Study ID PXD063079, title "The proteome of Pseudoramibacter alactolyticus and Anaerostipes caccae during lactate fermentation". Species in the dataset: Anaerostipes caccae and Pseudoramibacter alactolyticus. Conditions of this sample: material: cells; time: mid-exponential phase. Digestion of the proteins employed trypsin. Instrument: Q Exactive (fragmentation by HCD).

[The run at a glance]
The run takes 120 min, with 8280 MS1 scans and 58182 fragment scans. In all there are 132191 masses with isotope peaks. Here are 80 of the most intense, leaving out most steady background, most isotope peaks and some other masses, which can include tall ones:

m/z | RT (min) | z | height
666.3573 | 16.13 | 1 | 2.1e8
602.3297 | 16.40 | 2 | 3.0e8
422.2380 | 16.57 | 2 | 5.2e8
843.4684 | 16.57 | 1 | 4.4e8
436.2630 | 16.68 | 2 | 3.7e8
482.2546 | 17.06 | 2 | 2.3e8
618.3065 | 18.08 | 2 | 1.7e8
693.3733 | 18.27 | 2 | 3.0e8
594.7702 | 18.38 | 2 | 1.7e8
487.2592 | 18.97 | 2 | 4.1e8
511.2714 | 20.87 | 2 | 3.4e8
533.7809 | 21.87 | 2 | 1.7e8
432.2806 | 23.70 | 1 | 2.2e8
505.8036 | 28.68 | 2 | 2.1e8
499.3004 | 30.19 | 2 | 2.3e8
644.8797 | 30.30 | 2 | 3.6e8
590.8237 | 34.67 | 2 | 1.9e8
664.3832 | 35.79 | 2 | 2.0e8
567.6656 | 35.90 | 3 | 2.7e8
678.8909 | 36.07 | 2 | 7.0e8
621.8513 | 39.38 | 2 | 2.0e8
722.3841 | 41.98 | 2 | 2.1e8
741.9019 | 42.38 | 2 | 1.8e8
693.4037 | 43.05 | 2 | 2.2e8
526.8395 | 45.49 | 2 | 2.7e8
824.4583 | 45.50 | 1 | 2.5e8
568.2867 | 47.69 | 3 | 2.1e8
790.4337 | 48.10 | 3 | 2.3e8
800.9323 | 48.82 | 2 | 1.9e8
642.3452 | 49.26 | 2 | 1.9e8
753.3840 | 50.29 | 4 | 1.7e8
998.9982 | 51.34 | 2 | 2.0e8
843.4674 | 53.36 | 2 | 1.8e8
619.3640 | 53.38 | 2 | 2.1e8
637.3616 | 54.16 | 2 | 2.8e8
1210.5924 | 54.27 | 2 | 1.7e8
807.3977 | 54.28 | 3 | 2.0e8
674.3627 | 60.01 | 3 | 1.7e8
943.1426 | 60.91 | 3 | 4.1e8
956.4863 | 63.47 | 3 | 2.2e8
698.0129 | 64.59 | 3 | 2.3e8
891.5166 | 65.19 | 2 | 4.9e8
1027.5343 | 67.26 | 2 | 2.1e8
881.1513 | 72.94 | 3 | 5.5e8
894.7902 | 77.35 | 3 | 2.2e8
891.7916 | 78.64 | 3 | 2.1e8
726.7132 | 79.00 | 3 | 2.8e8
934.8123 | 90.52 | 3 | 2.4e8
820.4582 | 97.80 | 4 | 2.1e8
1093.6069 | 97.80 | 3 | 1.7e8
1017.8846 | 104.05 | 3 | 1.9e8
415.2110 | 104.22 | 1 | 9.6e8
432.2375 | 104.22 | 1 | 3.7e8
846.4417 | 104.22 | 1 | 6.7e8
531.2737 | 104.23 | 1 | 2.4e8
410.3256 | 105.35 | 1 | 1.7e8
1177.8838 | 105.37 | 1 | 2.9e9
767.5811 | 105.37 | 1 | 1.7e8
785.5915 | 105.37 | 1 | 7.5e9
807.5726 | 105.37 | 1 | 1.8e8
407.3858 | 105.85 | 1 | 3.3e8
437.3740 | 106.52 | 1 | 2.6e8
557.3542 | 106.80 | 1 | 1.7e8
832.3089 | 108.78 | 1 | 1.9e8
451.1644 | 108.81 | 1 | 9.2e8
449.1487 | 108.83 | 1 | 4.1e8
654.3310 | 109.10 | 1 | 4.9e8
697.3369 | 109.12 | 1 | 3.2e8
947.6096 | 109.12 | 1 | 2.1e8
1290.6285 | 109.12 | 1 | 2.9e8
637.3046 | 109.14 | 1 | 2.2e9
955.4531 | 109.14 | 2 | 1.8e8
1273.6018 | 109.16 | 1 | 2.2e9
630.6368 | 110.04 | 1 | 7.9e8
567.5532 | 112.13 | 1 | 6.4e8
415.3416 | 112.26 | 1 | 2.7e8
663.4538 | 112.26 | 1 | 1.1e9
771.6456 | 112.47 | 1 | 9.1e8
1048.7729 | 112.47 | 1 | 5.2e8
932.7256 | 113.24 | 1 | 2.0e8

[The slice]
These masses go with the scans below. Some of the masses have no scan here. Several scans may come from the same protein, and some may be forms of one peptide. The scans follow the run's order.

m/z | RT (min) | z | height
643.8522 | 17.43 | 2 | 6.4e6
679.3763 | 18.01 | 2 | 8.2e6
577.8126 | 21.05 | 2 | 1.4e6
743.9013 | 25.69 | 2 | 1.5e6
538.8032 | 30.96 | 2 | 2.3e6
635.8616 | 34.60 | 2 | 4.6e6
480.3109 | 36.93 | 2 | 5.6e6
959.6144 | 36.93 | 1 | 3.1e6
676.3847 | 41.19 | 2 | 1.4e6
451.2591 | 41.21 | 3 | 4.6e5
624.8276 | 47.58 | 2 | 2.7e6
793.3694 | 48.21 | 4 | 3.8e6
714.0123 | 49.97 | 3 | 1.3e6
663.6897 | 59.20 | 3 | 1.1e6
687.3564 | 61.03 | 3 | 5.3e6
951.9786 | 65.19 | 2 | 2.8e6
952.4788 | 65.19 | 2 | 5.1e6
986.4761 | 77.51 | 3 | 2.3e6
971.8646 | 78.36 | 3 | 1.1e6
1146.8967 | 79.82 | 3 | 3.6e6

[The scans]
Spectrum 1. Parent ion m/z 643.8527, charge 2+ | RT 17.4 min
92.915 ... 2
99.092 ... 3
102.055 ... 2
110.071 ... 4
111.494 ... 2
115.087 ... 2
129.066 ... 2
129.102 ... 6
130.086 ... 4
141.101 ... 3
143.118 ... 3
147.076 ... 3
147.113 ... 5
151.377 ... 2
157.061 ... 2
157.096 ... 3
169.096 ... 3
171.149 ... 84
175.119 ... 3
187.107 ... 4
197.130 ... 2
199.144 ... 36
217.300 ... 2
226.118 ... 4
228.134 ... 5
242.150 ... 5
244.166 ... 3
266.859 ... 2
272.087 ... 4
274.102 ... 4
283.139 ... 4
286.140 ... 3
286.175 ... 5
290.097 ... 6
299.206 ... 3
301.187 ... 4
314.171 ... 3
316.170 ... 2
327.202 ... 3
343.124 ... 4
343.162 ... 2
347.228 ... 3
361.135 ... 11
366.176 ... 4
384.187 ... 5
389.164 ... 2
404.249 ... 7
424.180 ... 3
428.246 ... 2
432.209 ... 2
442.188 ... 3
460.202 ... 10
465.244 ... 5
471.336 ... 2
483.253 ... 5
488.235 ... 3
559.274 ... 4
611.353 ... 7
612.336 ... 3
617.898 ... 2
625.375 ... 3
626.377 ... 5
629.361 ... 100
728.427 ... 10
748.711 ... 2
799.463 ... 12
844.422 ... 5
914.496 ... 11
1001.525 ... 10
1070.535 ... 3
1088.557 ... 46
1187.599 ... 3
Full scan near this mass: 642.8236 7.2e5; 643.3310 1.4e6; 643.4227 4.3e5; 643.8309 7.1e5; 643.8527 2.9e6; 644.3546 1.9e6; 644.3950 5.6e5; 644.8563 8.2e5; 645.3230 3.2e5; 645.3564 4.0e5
Fragment ions:
m/z 147.113: y1 +K
m/z 347.228: y3 +TV
m/z 404.249: y4 +G
m/z 629.361: y6 +PQ
m/z 728.427: y7 +V
m/z 799.463: y8 +A
m/z 914.496: y9 +D
m/z 1001.525: y10 +S
m/z 1088.557: y11 +S
m/z 199.144: b2 +VV
m/z 286.175: b3 +S
m/z 488.235: b5 +SD
m/z 559.274: b6 +A
m/z 129.102: y1-H2O
m/z 130.086: y1-NH3
m/z 611.353: y6-H2O
m/z 612.336: y6-NH3
m/z 1070.535: y11-H2O
m/z 171.149: a2
m/z 169.096: int(VS-H2O)
m/z 187.107: int(VS)
m/z 197.130: int(VP)
m/z 226.118: int(PQ)
m/z 272.087: int(SSD-H2O)
m/z 274.102: int(SDA)
m/z 283.139: int(PQG)
m/z 286.140: int(DAV)
m/z 290.097: int(SSD)
m/z 361.135: int(SSDA)
m/z 384.187: int(PQGT)
m/z 389.164: int(VSSD)
m/z 483.253: int(PQGTV)
Putative peptide: VVSSDAVPQGTVK [0.99]
Protein: G5 domain protein (HMP0721_0569, E6MEY6)

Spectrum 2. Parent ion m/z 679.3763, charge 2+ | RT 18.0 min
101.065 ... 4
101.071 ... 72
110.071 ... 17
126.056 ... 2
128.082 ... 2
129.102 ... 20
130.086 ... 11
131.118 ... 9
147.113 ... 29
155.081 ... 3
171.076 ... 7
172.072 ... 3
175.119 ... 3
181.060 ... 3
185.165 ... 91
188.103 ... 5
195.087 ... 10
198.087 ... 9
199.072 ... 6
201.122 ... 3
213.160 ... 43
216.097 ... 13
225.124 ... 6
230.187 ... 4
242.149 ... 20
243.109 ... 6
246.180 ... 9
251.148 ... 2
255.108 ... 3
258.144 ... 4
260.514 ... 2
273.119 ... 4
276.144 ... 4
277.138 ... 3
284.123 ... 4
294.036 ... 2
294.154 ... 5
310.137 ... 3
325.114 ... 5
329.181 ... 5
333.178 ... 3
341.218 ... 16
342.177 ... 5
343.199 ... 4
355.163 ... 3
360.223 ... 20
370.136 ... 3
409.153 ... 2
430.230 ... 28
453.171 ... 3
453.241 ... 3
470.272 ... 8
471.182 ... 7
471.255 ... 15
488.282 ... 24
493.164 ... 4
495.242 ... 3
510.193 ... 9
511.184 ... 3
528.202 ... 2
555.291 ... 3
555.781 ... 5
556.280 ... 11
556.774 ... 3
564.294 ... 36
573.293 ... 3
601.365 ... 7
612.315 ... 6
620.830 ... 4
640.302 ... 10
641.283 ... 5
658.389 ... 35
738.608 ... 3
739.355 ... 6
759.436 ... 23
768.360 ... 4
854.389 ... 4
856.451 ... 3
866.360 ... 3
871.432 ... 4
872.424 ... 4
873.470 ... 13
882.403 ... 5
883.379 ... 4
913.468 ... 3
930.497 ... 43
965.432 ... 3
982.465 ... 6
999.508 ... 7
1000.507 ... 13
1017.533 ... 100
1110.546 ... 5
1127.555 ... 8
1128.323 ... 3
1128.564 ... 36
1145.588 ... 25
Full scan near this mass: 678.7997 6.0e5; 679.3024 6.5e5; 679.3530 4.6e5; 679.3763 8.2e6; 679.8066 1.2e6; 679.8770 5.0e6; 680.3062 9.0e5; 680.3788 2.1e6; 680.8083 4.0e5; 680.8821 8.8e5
Fragment ions:
m/z 147.113: y1 +K
m/z 246.180: y2 +V
m/z 360.223: y3 +N
m/z 488.282: y4 +Q
m/z 601.365: y5 +I
m/z 658.389: y6 +G
m/z 759.436: y7 +T
m/z 873.470: y8 +N
m/z 930.497: y9 +G
m/z 1017.533: y10 +S
m/z 1145.588: y11 +Q
m/z 573.293: y11²⁺
m/z 213.160: b2 +VL
m/z 341.218: b3 +Q
m/z 129.102: y1-H2O
m/z 130.086: y1-NH3
m/z 343.199: y3-NH3
m/z 470.272: y4-H2O
m/z 471.255: y4-NH3
m/z 856.451: y8-NH3
m/z 913.468: y9-NH3
m/z 1000.507: y10-NH3
m/z 1128.564: y11-NH3
m/z 564.294: y11-H2O²⁺
m/z 620.830: y12-H2O²⁺
m/z 185.165: a2
m/z 172.072: int(GN)
m/z 188.103: int(QS-CO)
m/z 198.087: int(QS-H2O)
m/z 216.097: int(QS)
m/z 242.149: int(LQ)
m/z 243.109: int(QN)
m/z 255.108: int(QSG-H2O)
m/z 273.119: int(QSG)
m/z 329.181: int(LQS)
m/z 342.177: int(QNV)
m/z 101.071: Q immonium
Putative peptide: VLQSGNTGIQNVK [0.99]
Protein: G5 domain protein (HMP0721_0569, E6MEY6)

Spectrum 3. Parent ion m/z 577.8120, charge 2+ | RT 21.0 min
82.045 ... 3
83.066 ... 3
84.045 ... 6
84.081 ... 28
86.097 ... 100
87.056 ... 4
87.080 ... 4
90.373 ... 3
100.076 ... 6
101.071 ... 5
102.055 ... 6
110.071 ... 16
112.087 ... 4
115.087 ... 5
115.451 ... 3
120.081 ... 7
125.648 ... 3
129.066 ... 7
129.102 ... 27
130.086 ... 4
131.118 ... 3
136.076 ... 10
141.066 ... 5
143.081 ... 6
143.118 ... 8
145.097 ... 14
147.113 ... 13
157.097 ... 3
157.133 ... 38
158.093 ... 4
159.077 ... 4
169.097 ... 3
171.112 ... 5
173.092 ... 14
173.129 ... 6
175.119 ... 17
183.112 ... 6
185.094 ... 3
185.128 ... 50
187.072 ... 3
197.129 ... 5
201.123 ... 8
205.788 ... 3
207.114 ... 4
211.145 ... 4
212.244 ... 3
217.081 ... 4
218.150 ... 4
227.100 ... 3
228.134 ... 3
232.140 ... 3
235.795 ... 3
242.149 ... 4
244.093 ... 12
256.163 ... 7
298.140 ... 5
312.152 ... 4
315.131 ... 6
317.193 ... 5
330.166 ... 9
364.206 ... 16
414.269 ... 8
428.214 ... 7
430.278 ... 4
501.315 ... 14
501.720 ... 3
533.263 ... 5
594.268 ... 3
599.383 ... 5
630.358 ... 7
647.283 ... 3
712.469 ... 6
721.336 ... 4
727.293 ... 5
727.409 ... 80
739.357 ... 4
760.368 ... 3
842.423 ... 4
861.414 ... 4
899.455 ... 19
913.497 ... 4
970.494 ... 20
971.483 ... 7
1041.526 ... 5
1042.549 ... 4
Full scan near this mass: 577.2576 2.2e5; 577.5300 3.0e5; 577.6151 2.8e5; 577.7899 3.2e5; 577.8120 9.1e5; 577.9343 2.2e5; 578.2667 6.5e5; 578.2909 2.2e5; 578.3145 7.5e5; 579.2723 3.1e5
Fragment ions:
m/z 175.119: y1 +R
m/z 317.193: y3 +AA
m/z 430.278: y4 +I
m/z 501.315: y5 +A
m/z 630.358: y6 +E
m/z 727.409: y7 +P
m/z 364.206: y7²⁺
m/z 899.455: y9 +GD
m/z 970.494: y10 +A
m/z 1041.526: y11 +A
m/z 185.128: b2 +LA
m/z 256.163: b3 +A
m/z 428.214: b5 +GD
m/z 158.093: y1-NH3
m/z 157.133: a2
m/z 101.071: int(AG-CO)
m/z 115.087: int(AA-CO)
m/z 129.066: int(AG)
m/z 143.081: int(AA)
m/z 227.100: int(PE)
m/z 244.093: int(AGD)
m/z 298.140: int(PEA)
m/z 315.131: int(AAGD)
m/z 84.045: E-H2O immonium
m/z 86.097: L/I immonium
m/z 102.055: E immonium
m/z 112.087: R-NH3 immonium
Putative peptide: LAAGDPEAIAAR [0.99]
Protein: UDP-N-acetylenolpyruvoylglucosamine reductase (murB, E6ME16)

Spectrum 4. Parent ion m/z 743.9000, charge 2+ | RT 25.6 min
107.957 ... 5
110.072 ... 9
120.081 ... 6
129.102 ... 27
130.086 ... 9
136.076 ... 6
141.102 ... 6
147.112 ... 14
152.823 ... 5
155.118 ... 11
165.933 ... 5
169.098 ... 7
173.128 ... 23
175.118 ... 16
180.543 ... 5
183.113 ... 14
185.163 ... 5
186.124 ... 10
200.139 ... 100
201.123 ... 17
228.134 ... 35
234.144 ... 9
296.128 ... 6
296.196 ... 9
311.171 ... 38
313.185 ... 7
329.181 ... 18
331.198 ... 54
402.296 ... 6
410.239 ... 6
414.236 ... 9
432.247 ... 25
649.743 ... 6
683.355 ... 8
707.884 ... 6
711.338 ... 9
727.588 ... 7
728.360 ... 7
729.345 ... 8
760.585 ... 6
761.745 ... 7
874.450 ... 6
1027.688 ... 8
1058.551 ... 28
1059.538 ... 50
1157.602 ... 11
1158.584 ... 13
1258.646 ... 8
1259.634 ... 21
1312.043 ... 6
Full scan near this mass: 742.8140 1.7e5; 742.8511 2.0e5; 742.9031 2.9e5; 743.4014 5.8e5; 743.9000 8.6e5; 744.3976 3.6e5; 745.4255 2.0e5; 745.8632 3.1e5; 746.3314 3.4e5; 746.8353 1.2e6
Fragment ions:
m/z 147.112: y1 +K
m/z 234.144: y2 +S
m/z 331.198: y3 +P
m/z 432.247: y4 +T
m/z 874.450: y8
m/z 1059.538: y10 +GQ
m/z 1158.584: y11 +V
m/z 1259.634: y12 +T
m/z 228.134: b2 +NI
m/z 329.181: b3 +T
m/z 728.360: b7
m/z 129.102: y1-H2O
m/z 130.086: y1-NH3
m/z 313.185: y3-H2O
m/z 414.236: y4-H2O
m/z 311.171: b3-H2O
m/z 410.239: b4-H2O
m/z 711.338: b7-NH3
m/z 200.139: a2
m/z 173.128: int(TV-CO)
m/z 183.113: int(TV-H2O)
m/z 201.123: int(TV)
Putative peptide: NITVGQN(+0.98)DIVTPSK [0.80]; NITVGQNDIVTPSK at M+1 [0.05]
Protein: G5 domain protein (HMP0721_0569, E6MEY6)

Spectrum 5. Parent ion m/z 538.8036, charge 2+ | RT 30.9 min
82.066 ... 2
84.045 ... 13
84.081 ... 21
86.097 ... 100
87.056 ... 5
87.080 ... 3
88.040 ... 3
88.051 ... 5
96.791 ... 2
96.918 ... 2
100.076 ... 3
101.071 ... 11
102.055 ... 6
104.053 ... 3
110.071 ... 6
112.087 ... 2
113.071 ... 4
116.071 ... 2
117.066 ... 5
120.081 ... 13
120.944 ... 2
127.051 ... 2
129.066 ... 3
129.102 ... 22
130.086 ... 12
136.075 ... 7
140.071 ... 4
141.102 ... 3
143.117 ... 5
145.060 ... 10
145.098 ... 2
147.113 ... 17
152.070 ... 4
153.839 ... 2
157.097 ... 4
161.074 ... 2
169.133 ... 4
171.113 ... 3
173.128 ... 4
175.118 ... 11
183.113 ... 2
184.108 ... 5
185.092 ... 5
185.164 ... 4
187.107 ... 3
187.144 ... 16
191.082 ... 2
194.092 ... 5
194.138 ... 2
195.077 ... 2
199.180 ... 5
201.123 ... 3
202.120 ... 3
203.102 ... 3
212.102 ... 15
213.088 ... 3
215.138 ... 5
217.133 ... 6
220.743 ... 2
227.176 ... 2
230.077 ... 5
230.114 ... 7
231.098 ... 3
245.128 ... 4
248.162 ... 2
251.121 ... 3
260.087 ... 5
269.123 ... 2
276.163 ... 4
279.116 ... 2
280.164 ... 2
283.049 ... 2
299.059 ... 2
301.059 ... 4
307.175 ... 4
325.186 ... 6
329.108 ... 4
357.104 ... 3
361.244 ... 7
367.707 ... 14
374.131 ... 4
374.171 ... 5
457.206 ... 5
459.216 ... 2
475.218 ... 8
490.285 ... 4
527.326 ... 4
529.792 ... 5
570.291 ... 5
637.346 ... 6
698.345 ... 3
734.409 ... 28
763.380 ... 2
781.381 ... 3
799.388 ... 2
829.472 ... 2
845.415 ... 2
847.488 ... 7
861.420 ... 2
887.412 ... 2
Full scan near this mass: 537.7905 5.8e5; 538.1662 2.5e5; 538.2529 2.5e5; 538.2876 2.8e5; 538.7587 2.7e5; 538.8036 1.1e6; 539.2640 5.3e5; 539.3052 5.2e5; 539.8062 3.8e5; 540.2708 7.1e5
Fragment ions:
m/z 147.113: y1 +K
m/z 361.244: y3 +TI
m/z 490.285: y4 +E
m/z 637.346: y5 +F
m/z 734.409: y6 +P
m/z 367.707: y6²⁺
m/z 847.488: y7 +I
m/z 230.114: b2 +QT
m/z 129.102: y1-H2O
m/z 130.086: y1-NH3
m/z 829.472: y7-H2O
m/z 212.102: b2-H2O
m/z 213.088: b2-NH3
m/z 325.186: b3-H2O
m/z 570.291: b5-NH3
m/z 698.345: b6-H2O
m/z 799.388: b7-H2O
m/z 101.071: a1
m/z 202.120: a2
m/z 529.792: prec-H2O²⁺
m/z 187.144: int(TI-CO)
m/z 203.102: int(ET-CO)
m/z 215.138: int(TI)
m/z 217.133: int(PF-CO)
m/z 231.098: int(ET)
m/z 245.128: int(PF)
m/z 374.171: int(PFE)
m/z 475.218: int(PFET)
m/z 84.045: E-H2O immonium
m/z 84.081: K-NH3 immonium
m/z 86.097: L/I immonium
m/z 102.055: E immonium
m/z 120.081: F immonium
Putative peptide: QTIPFETIK [0.99]
Protein: G5 domain protein (HMP0721_0569, E6MEY6)

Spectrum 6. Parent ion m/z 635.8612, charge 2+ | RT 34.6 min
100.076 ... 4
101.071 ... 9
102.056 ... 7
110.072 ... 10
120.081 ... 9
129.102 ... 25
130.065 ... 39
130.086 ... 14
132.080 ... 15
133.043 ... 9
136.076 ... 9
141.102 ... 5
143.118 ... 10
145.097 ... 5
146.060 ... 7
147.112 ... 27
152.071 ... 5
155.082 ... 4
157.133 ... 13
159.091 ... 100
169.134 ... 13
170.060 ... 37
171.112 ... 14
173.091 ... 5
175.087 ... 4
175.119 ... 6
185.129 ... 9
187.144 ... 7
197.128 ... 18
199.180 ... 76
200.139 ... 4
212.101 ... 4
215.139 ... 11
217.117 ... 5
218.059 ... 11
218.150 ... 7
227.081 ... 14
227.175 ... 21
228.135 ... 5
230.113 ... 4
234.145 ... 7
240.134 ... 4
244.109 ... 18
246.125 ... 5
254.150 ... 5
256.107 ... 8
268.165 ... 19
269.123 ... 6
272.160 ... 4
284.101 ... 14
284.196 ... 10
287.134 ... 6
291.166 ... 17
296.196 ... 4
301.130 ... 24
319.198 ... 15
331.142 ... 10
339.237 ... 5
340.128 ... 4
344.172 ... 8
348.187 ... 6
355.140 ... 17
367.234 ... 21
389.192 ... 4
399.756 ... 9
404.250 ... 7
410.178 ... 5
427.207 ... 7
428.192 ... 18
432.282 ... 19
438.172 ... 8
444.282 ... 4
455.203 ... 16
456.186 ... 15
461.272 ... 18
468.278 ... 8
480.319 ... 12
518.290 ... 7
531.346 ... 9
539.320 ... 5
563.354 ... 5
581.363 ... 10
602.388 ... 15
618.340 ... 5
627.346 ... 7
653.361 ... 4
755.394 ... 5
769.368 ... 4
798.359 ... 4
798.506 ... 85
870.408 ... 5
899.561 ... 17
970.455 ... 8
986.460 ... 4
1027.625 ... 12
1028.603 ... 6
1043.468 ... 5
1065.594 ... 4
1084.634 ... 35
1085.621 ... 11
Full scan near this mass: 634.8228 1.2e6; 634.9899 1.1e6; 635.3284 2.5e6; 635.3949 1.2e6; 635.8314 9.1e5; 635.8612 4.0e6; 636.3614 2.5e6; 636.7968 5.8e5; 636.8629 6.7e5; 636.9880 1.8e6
Fragment ions:
m/z 147.112: y1 +K
m/z 218.150: y2 +A
m/z 319.198: y3 +T
m/z 432.282: y4 +I
m/z 531.346: y5 +V
m/z 602.388: y6 +A
m/z 798.506: y8 +PV
m/z 399.756: y8²⁺
m/z 899.561: y9 +T
m/z 1027.625: y11 +GA
m/z 1084.634: y12 +G
m/z 244.109: b2 +WG
m/z 301.130: b3 +G
m/z 129.102: y1-H2O
m/z 130.086: y1-NH3
m/z 200.139: y2-H2O
m/z 455.203: b5-H2O
m/z 627.346: prec-NH3²⁺
m/z 212.101: int(GAT-H2O)
m/z 230.113: int(GAT)
m/z 268.165: int(PVA)
m/z 284.196: int(AVI)
m/z 287.134: int(GGAT)
m/z 367.234: int(PVAV)
m/z 480.319: int(PVAVI)
m/z 581.363: int(PVAVIT)
m/z 159.091: W immonium
Putative peptide: WGGATPVAVITAK [0.99]
Protein: G5 domain protein (HMP0721_0569, E6MEY6)

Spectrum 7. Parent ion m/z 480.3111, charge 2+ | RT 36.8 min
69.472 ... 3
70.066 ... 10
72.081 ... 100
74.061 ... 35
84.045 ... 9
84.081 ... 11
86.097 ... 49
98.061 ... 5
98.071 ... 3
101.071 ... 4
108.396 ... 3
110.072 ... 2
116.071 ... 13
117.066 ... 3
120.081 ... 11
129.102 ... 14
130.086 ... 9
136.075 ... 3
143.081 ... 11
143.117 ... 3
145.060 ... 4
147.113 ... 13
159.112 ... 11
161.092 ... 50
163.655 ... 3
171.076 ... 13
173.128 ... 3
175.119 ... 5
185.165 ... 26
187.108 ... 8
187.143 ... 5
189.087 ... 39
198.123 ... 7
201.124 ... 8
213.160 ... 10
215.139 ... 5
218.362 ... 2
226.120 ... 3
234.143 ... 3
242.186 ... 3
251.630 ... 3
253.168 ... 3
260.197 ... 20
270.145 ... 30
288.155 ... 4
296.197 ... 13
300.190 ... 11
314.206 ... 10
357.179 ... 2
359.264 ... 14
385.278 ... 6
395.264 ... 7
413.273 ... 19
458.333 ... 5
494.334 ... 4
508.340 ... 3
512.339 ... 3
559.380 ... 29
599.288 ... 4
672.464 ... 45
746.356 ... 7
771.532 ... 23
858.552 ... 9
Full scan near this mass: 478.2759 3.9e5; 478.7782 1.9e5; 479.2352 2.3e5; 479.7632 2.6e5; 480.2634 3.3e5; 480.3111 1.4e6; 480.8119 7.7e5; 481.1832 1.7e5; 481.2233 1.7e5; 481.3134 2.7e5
Fragment ions:
m/z 147.113: y1 +K
m/z 260.197: y2 +L
m/z 359.264: y3 +V
m/z 458.333: y4 +V
m/z 559.380: y5 +T
m/z 672.464: y6 +L
m/z 771.532: y7 +V
m/z 189.087: b2 +TS
m/z 288.155: b3 +V
m/z 129.102: y1-H2O
m/z 130.086: y1-NH3
m/z 242.186: y2-H2O
m/z 171.076: b2-H2O
m/z 270.145: b3-H2O
m/z 74.061: a1
m/z 161.092: a2
m/z 159.112: int(SV-CO)
m/z 173.128: int(TV-CO)
m/z 185.165: int(VL-CO)
m/z 187.108: int(SV)
m/z 187.143: int(LT-CO)
m/z 201.124: int(TV)
m/z 213.160: int(VL)
m/z 215.139: int(LT)
m/z 296.197: int(VLT-H2O)
m/z 300.190: int(SVL)
m/z 314.206: int(VLT)
m/z 413.273: int(VLTV)
m/z 72.081: V immonium
m/z 84.081: K-NH3 immonium
m/z 86.097: L/I immonium
Putative peptide: TSVLTVVLK [0.99]
Protein: Large ribosomal subunit protein uL22 (rplV, E6MHM1)

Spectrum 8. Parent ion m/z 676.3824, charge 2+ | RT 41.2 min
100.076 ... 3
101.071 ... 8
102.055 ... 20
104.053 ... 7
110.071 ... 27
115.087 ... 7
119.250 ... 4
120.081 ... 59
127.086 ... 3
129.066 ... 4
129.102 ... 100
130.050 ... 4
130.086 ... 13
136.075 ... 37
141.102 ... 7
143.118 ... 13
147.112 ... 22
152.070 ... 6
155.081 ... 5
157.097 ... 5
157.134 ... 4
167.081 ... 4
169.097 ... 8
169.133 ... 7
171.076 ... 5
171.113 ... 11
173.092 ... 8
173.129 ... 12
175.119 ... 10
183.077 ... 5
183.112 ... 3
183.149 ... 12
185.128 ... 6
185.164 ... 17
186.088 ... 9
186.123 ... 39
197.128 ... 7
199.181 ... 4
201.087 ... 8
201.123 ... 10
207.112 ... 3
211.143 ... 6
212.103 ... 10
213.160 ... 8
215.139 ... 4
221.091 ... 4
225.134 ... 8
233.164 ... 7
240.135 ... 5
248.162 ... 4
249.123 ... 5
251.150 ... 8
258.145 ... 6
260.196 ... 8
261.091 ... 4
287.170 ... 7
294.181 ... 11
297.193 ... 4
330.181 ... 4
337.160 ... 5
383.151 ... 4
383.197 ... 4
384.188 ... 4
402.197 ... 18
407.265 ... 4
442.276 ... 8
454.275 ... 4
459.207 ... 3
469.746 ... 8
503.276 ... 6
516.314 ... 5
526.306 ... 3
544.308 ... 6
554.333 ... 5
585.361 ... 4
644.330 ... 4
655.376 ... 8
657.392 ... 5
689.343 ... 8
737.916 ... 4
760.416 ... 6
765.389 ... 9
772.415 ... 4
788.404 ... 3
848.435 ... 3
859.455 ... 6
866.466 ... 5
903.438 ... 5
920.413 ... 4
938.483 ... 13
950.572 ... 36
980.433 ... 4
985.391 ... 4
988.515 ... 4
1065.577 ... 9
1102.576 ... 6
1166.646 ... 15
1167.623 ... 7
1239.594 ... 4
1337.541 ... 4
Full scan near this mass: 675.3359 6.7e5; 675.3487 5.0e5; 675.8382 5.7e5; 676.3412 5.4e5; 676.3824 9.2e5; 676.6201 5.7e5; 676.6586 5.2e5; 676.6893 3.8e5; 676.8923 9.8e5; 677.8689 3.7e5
Fragment ions:
m/z 147.112: y1 +K
m/z 294.181: y2 +F
m/z 407.265: y3 +I
m/z 554.333: y4 +F
m/z 655.376: y5 +T
m/z 950.572: y8 +PVV
m/z 1166.646: y10 +TD
m/z 186.123: b2 +GK
m/z 287.170: b3 +T
m/z 402.197: b4 +D
m/z 129.102: y1-H2O
m/z 130.086: y1-NH3
m/z 169.097: b2-NH3
m/z 384.188: b4-H2O
m/z 544.308: int(PVVTF)
m/z 657.392: int(PVVTFI)
m/z 120.081: F immonium
Putative peptide: GKTDPVVTFIFK [0.99]
Protein: Lipoprotein (HMP0721_0689, E6MFA6)

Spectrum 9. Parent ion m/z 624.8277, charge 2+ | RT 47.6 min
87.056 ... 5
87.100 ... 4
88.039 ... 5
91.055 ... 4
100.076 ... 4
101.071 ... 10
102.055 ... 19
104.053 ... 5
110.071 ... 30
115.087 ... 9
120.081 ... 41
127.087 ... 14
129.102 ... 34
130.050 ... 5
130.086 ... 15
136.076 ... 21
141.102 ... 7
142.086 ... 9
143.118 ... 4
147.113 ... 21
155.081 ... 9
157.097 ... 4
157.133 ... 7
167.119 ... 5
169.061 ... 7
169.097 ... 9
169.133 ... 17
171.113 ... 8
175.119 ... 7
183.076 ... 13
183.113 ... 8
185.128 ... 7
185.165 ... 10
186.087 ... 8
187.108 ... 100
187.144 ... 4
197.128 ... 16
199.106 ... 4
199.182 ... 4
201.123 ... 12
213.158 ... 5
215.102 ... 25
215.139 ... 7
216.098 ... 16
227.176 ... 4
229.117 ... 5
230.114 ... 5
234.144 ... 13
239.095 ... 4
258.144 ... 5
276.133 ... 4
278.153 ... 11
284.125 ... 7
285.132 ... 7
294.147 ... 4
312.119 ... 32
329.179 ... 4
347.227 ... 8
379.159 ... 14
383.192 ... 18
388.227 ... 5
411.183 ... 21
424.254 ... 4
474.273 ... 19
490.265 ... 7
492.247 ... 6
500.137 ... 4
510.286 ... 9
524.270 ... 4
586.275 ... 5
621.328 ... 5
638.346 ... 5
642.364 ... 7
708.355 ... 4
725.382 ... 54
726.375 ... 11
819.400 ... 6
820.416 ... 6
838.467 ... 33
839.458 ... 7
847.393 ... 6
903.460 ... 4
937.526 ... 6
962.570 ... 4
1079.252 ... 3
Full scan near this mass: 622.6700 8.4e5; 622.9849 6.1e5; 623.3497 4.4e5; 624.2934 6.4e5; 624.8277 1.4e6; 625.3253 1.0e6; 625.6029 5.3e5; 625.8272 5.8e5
Fragment ions:
m/z 147.113: y1 +K
m/z 234.144: y2 +S
m/z 347.227: y3 +L
m/z 510.286: y4 +Y
m/z 638.346: y5 +Q
m/z 725.382: y6 +S
m/z 838.467: y7 +I
m/z 937.526: y8 +V
m/z 183.076: b2 +(-17.03)-QA
m/z 312.119: b3 +E
m/z 411.183: b4 +V
m/z 524.270: b5 +I
m/z 129.102: y1-H2O
m/z 130.086: y1-NH3
m/z 621.328: y5-NH3
m/z 708.355: y6-NH3
m/z 155.081: a2
m/z 284.125: a3
m/z 383.192: a4
m/z 329.179: int(ISQ)
m/z 379.159: int(SQY)
m/z 492.247: int(ISQY)
m/z 101.071: Q immonium
m/z 102.055: E immonium
m/z 136.076: Y immonium
Putative peptide: (-17.03)-QAEVISQYLSK [0.99]
Protein: Single-stranded DNA-binding protein (HMP0721_1845, E6MIL0)

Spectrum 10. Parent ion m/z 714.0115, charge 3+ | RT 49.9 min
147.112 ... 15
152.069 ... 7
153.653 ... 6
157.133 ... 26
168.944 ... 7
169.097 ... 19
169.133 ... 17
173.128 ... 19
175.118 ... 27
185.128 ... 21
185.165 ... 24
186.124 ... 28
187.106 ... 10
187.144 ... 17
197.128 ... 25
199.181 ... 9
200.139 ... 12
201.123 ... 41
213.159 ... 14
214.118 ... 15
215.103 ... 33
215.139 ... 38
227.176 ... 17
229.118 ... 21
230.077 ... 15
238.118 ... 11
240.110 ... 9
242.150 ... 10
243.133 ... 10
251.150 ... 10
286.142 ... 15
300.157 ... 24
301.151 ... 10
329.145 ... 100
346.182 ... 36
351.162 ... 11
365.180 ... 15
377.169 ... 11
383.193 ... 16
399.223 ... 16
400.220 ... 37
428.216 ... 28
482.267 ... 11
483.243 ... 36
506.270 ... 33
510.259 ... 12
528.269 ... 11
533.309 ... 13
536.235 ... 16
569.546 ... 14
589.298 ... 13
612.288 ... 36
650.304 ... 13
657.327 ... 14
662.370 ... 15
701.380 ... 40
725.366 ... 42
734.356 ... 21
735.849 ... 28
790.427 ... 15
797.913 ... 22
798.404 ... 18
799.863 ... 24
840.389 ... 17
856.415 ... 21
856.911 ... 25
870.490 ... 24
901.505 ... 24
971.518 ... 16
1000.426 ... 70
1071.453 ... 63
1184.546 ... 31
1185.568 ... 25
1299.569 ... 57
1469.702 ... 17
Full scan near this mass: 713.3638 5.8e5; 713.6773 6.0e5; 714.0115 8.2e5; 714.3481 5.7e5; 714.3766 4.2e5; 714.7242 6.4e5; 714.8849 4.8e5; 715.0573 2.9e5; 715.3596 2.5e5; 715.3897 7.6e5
Fragment ions:
m/z 175.118: y1 +R
m/z 346.182: y3 +GN
m/z 483.243: y4 +H
m/z 612.288: y5 +E
m/z 725.366: y6 +L
m/z 840.389: y7 +D
m/z 1000.426: y8 +C(+57.02)
m/z 1071.453: y9 +A
m/z 536.235: y9²⁺
m/z 1184.546: y10 +L
m/z 1299.569: y11 +D
m/z 1469.702: y13 +GI
m/z 799.863: y14²⁺ +E
m/z 856.415: y15²⁺ +L
m/z 215.103: b2 +VD
m/z 329.145: b3 +N
m/z 428.216: b4 +V
m/z 187.106: a2
m/z 301.151: a3
m/z 400.220: a4
m/z 286.142: int(GID)
m/z 300.157: int(LEG)
m/z 399.223: int(VLEG)
m/z 856.911: y15²⁺+i
Putative peptide: VDNVLEGIDLAC(+57.02)DLEHGNR at M+1 [0.99]
Protein: Aldehyde dehydrogenase (NAD) family protein (HMP0721_1973, E6MIY8)

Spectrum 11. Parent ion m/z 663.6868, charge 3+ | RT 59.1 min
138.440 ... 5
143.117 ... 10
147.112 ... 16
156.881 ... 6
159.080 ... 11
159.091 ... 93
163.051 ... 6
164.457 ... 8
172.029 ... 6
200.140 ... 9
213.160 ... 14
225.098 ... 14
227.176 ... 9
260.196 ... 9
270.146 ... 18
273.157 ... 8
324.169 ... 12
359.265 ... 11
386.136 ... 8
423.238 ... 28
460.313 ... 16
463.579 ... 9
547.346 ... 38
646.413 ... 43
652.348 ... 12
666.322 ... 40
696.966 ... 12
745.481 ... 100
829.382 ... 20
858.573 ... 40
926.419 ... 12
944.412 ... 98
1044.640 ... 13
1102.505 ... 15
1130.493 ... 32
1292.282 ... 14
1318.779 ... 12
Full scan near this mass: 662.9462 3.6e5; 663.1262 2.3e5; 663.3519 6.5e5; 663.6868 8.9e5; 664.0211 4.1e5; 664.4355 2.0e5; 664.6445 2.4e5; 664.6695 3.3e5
Fragment ions:
m/z 147.112: y1 +K
m/z 260.196: y2 +L
m/z 359.265: y3 +V
m/z 460.313: y4 +T
m/z 547.346: y5 +S
m/z 646.413: y6 +V
m/z 745.481: y7 +V
m/z 858.573: y8 +I
m/z 1044.640: y9 +W
m/z 225.098: b2 +HS
m/z 324.169: b3 +V
m/z 423.238: b4 +V
m/z 666.322: b6 +QD
m/z 829.382: b7 +Y
m/z 944.412: b8 +D
m/z 1130.493: b9 +W
m/z 213.160: int(IV)
m/z 159.091: W immonium
Putative peptide: HSVVQDYDWIVVSTVLK at M+1 [0.99]
Protein: UDP-N-acetylenolpyruvoylglucosamine reductase (murB, E6ME16)

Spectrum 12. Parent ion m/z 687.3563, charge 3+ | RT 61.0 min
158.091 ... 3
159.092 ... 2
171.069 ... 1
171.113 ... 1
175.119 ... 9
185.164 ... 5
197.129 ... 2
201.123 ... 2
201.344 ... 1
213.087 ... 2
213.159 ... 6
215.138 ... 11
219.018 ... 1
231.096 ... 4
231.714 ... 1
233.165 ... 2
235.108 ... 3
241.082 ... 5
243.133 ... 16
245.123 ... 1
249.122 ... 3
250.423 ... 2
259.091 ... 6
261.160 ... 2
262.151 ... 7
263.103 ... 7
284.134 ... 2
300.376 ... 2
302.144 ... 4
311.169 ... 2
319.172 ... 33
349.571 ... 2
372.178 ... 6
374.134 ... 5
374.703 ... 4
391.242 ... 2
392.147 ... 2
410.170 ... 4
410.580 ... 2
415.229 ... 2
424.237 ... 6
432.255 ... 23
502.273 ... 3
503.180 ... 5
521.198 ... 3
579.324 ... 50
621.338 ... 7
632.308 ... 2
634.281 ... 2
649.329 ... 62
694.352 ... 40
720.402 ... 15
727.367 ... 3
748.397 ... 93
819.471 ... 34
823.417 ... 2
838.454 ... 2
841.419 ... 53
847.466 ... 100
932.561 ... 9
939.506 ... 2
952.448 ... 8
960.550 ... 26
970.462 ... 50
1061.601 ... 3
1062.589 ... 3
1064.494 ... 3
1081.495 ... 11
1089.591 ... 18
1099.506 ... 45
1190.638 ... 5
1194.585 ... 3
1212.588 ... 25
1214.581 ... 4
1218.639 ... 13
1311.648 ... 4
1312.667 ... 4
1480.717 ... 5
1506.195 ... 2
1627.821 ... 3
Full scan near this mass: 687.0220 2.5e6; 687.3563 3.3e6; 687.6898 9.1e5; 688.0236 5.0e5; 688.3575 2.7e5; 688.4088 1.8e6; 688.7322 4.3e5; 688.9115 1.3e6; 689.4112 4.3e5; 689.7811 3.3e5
Fragment ions:
m/z 175.119: y1 +R
m/z 262.151: y2 +S
m/z 319.172: y3 +G
m/z 432.255: y4 +I
m/z 579.324: y5 +F
m/z 694.352: y6 +D
m/z 841.419: y7 +F
m/z 970.462: y8 +E
m/z 1099.506: y9 +E
m/z 1212.588: y10 +L
m/z 1311.648: y11 +V
m/z 649.329: b5
m/z 748.397: b6 +V
m/z 374.703: b6²⁺
m/z 847.466: b7 +V
m/z 424.237: b7²⁺
m/z 960.550: b8 +L
m/z 1089.591: b9 +E
m/z 1218.639: b10 +E
m/z 1480.717: b12 +FD
m/z 158.091: y1-NH3
m/z 245.123: y2-NH3
m/z 302.144: y3-NH3
m/z 415.229: y4-NH3
m/z 823.417: y7-H2O
m/z 952.448: y8-H2O
m/z 1081.495: y9-H2O
m/z 1194.585: y10-H2O
m/z 502.273: b4-H2O
m/z 632.308: b5-NH3
m/z 391.242: a3
m/z 621.338: a5
m/z 720.402: a6
m/z 819.471: a7
m/z 932.561: a8
m/z 1061.601: a9
m/z 1190.638: a10
m/z 171.113: int(IG)
m/z 185.164: int(VL-CO)
m/z 201.123: int(VT)
m/z 213.087: int(TE-H2O)
m/z 213.159: int(VL)
m/z 215.138: int(LE-CO)
m/z 231.096: int(TE)
m/z 233.165: int(FI-CO)
m/z 235.108: int(FD-CO)
m/z 241.082: int(EE-H2O)
m/z 243.133: int(LE)
m/z 259.091: int(EE)
m/z 261.160: int(FI)
m/z 263.103: int(FD)
m/z 372.178: int(LEE)
m/z 374.134: int(EFD-H2O)
m/z 392.147: int(EFD)
m/z 410.170: int(FDF)
Putative peptide: RYVTEVVLEEFDFIGSR at M+1 [0.99]
Protein: Single-stranded DNA-binding protein (HMP0721_1845, E6MIL0)

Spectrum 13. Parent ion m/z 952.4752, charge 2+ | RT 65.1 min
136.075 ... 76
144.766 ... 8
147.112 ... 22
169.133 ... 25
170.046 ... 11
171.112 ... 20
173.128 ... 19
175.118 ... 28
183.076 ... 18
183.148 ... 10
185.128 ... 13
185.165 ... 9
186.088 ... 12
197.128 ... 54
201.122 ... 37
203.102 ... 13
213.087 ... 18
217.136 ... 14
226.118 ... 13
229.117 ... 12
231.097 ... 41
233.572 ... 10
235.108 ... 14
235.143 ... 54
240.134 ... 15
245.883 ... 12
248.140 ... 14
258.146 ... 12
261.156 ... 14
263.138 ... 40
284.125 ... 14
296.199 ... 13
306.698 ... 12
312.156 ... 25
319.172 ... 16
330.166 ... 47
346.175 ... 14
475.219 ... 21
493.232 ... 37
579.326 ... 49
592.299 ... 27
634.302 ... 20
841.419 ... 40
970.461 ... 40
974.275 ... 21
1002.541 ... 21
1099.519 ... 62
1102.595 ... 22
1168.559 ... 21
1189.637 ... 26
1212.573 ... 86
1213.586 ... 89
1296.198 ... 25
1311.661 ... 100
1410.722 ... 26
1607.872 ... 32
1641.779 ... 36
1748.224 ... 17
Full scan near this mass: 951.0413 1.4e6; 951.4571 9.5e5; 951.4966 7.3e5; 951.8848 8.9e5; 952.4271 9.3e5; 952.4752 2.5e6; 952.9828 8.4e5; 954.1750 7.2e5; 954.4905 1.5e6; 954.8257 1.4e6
Fragment ions:
m/z 175.118: y1 +R
m/z 319.172: y3 +GS
m/z 579.326: y5 +FI
m/z 841.419: y7 +FD
m/z 970.461: y8 +E
m/z 1099.519: y9 +E
m/z 1212.573: y10 +L
m/z 1311.661: y11 +V
m/z 1410.722: y12 +V
m/z 263.138: b2 +YV
m/z 493.232: b4 +TE
m/z 592.299: b5 +V
m/z 1641.779: b14
m/z 346.175: b3-H2O
m/z 475.219: b4-H2O
m/z 235.143: a2
m/z 171.112: int(IG)
m/z 173.128: int(VT-CO)
m/z 201.122: int(VT)
m/z 203.102: int(TE-CO)
m/z 213.087: int(TE-H2O)
m/z 229.117: int(EV)
m/z 231.097: int(TE)
m/z 240.134: int(IGS-H2O)
m/z 258.146: int(IGS)
m/z 312.156: int(VTE-H2O)
m/z 330.166: int(VTE)
m/z 136.075: Y immonium
m/z 1213.586: y10+i
Putative peptide: YVTEVVLEEFDFIGSR at M+1 [0.99]
Protein: Single-stranded DNA-binding protein (HMP0721_1845, E6MIL0)

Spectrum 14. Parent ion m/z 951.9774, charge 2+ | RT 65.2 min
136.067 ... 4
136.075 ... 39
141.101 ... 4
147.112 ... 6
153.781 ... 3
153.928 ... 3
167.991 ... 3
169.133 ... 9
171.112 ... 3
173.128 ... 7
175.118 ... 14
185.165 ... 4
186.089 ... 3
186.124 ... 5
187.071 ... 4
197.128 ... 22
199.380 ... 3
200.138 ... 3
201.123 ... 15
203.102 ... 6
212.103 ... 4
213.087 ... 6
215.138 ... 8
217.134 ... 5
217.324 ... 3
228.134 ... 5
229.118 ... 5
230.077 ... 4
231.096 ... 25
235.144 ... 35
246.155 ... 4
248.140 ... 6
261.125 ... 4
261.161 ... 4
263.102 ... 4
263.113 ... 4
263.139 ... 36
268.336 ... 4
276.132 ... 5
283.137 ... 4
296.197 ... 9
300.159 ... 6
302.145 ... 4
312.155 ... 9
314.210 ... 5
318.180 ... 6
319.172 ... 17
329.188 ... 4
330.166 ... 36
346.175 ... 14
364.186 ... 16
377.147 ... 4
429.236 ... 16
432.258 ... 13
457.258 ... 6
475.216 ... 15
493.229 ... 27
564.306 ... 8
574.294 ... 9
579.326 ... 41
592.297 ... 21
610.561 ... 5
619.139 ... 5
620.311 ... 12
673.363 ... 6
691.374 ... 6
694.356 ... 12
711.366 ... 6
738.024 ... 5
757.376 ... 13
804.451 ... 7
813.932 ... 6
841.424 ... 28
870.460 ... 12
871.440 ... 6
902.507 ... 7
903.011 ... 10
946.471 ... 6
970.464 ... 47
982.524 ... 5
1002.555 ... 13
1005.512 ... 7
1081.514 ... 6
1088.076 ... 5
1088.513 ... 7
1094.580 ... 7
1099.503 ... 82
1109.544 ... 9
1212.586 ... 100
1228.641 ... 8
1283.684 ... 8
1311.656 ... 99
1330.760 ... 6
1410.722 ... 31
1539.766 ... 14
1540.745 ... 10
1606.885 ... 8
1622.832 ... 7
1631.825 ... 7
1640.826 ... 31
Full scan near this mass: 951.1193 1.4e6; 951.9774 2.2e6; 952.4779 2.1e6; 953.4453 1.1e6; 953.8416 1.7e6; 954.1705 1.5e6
Fragment ions:
m/z 175.118: y1 +R
m/z 319.172: y3 +GS
m/z 432.258: y4 +I
m/z 579.326: y5 +F
m/z 694.356: y6 +D
m/z 841.424: y7 +F
m/z 970.464: y8 +E
m/z 1099.503: y9 +E
m/z 1212.586: y10 +L
m/z 1311.656: y11 +V
m/z 1410.722: y12 +V
m/z 1539.766: y13 +E
m/z 1640.826: y14 +T
m/z 870.460: y15²⁺ +V
m/z 263.139: b2 +YV
m/z 364.186: b3 +T
m/z 493.229: b4 +E
m/z 592.297: b5 +V
m/z 691.374: b6 +V
m/z 804.451: b7 +L
m/z 302.145: y3-NH3
m/z 1081.514: y9-H2O
m/z 1622.832: y14-H2O
m/z 346.175: b3-H2O
m/z 475.216: b4-H2O
m/z 574.294: b5-H2O
m/z 673.363: b6-H2O
m/z 235.144: a2
m/z 564.306: a5
m/z 171.112: int(IG)
m/z 173.128: int(VT-CO)
m/z 201.123: int(VT)
m/z 203.102: int(TE-CO)
m/z 213.087: int(TE-H2O)
m/z 229.118: int(EV)
m/z 231.096: int(TE)
m/z 261.161: int(FI)
m/z 263.102: int(FD)
m/z 312.155: int(VTE-H2O)
m/z 318.180: int(FIG)
m/z 330.166: int(VTE)
m/z 429.236: int(VTEV)
m/z 136.075: Y immonium
Putative peptide: YVTEVVLEEFDFIGSR [0.99]
Protein: Single-stranded DNA-binding protein (HMP0721_1845, E6MIL0)

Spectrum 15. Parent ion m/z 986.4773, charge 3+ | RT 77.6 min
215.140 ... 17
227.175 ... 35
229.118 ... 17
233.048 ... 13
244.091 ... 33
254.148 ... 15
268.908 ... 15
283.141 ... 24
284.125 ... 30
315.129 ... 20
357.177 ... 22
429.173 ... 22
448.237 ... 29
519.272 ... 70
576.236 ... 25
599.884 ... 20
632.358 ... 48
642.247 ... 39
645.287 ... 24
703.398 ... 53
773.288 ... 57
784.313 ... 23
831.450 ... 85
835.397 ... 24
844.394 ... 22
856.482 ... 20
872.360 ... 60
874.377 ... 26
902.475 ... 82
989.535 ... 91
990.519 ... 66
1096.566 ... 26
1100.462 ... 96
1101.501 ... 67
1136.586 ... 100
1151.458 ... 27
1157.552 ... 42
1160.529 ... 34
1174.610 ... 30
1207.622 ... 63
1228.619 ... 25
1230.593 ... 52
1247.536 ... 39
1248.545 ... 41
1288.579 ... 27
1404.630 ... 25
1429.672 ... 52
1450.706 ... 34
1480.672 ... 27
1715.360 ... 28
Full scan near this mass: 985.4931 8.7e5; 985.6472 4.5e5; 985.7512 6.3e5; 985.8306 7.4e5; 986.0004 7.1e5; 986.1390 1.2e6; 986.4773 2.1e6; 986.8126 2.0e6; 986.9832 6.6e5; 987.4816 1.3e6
Fragment ions:
m/z 642.247: y4
m/z 773.288: y5 +M
m/z 872.360: y6 +V
m/z 1100.462: y8 +ID
m/z 1247.536: y9 +F
m/z 1230.593: y19²⁺
m/z 1248.545: y9+i
Putative peptide: VGGPADFLVRPETIEQFIDVMC(+57.02)FC(+57.02)R at M+1 [0.75]; VGGPADFLVRPETIEQ(+0.98)FIDVMC(+57.02)FC(+57.02)R [0.15]
Protein: UDP-N-acetylenolpyruvoylglucosamine reductase (murB, E6ME16)

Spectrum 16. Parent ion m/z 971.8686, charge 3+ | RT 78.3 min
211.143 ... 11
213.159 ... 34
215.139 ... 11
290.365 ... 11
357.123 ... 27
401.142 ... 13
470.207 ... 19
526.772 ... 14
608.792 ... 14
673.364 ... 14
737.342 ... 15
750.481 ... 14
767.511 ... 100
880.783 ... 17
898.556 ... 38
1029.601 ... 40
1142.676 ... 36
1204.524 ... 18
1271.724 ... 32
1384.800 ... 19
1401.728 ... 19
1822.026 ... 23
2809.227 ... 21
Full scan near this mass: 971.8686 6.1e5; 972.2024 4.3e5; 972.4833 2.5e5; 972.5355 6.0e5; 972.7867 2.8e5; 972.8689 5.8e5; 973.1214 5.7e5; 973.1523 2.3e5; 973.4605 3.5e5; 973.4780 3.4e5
Fragment ions:
m/z 767.511: y7
m/z 898.556: y8 +M
m/z 1029.601: y9 +M
m/z 1142.676: y10 +L
m/z 1271.724: y11 +E
m/z 1384.800: y12 +I
m/z 213.159: b2 +VL
m/z 1401.728: b13
m/z 750.481: y7-NH3
m/z 211.143: int(PL)
Putative peptide: VLIGEC(+57.02)PADHPLVQIELMMPILGIVR [0.90]
Protein: Aldehyde dehydrogenase (NAD) family protein (HMP0721_1973, E6MIY8)

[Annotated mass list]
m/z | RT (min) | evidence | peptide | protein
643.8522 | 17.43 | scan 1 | VVSSDAVPQGTVK | G5 domain protein (E6MEY6)
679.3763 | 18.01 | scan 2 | VLQSGNTGIQNVK | G5 domain protein (E6MEY6)
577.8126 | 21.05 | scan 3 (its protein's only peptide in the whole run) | LAAGDPEAIAAR | murB (rests on one peptide)
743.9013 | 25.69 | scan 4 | NITVGQN(+0.98)DIVTPSK (uncertain) | G5 domain protein (E6MEY6)
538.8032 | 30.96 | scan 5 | QTIPFETIK | G5 domain protein (E6MEY6)
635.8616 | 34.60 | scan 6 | WGGATPVAVITAK | G5 domain protein (E6MEY6)
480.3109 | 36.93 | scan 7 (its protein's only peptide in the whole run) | TSVLTVVLK | rplV (rests on one peptide)
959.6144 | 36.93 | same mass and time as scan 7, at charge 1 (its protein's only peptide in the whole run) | TSVLTVVLK | rplV (rests on one peptide)
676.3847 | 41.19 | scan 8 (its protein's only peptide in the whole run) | GKTDPVVTFIFK | Lipoprotein (E6MFA6) (rests on one peptide)
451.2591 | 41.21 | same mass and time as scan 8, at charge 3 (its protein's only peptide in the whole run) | GKTDPVVTFIFK | Lipoprotein (E6MFA6) (rests on one peptide)
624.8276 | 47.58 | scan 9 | (-17.03)-QAEVISQYLSK | Single-stranded DNA-binding protein (E6MIL0)
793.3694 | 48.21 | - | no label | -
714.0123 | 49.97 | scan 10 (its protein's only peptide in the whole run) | VDNVLEGIDLAC(+57.02)DLEHGNR at M+1 | Aldehyde dehydrogenase (NAD) family protein (E6MIY8) (rests on one peptide)
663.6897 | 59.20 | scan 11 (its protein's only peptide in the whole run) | HSVVQDYDWIVVSTVLK at M+1 | murB (rests on one peptide)
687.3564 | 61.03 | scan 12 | RYVTEVVLEEFDFIGSR at M+1 | Single-stranded DNA-binding protein (E6MIL0)
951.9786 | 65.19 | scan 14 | YVTEVVLEEFDFIGSR | Single-stranded DNA-binding protein (E6MIL0)
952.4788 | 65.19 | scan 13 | YVTEVVLEEFDFIGSR at M+1 | Single-stranded DNA-binding protein (E6MIL0)
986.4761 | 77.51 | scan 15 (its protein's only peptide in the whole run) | VGGPADFLVRPETIEQFIDVMC(+57.02)FC(+57.02)R at M+1 (uncertain) | murB (rests on one peptide)
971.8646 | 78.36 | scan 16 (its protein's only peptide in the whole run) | VLIGEC(+57.02)PADHPLVQIELMMPILGIVR | Aldehyde dehydrogenase (NAD) family protein (E6MIY8) (rests on one peptide)
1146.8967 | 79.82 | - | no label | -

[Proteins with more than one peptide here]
- Scans 1, 2, 4, 5 and 6: 5 peptides of G5 domain protein (HMP0721_0569, E6MEY6). These scans cover residues 134-147, 180-205, 308-316 and 550-562 of its 622 residues.
- Scans 3, 11 and 15: 3 peptides of UDP-N-acetylenolpyruvoylglucosamine reductase (murB, E6ME16). These scans cover residues 33-57 and 177-205 of its 306 residues.
- Scans 9, 12, 13 and 14: 3 peptides of Single-stranded DNA-binding protein (HMP0721_1845, E6MIL0). These scans cover residues 55-65 and 88-104 of its 147 residues.
- Scans 10 and 16: 2 peptides of Aldehyde dehydrogenase (NAD) family protein (HMP0721_1973, E6MIY8). These scans cover residues 352-396 of its 472 residues.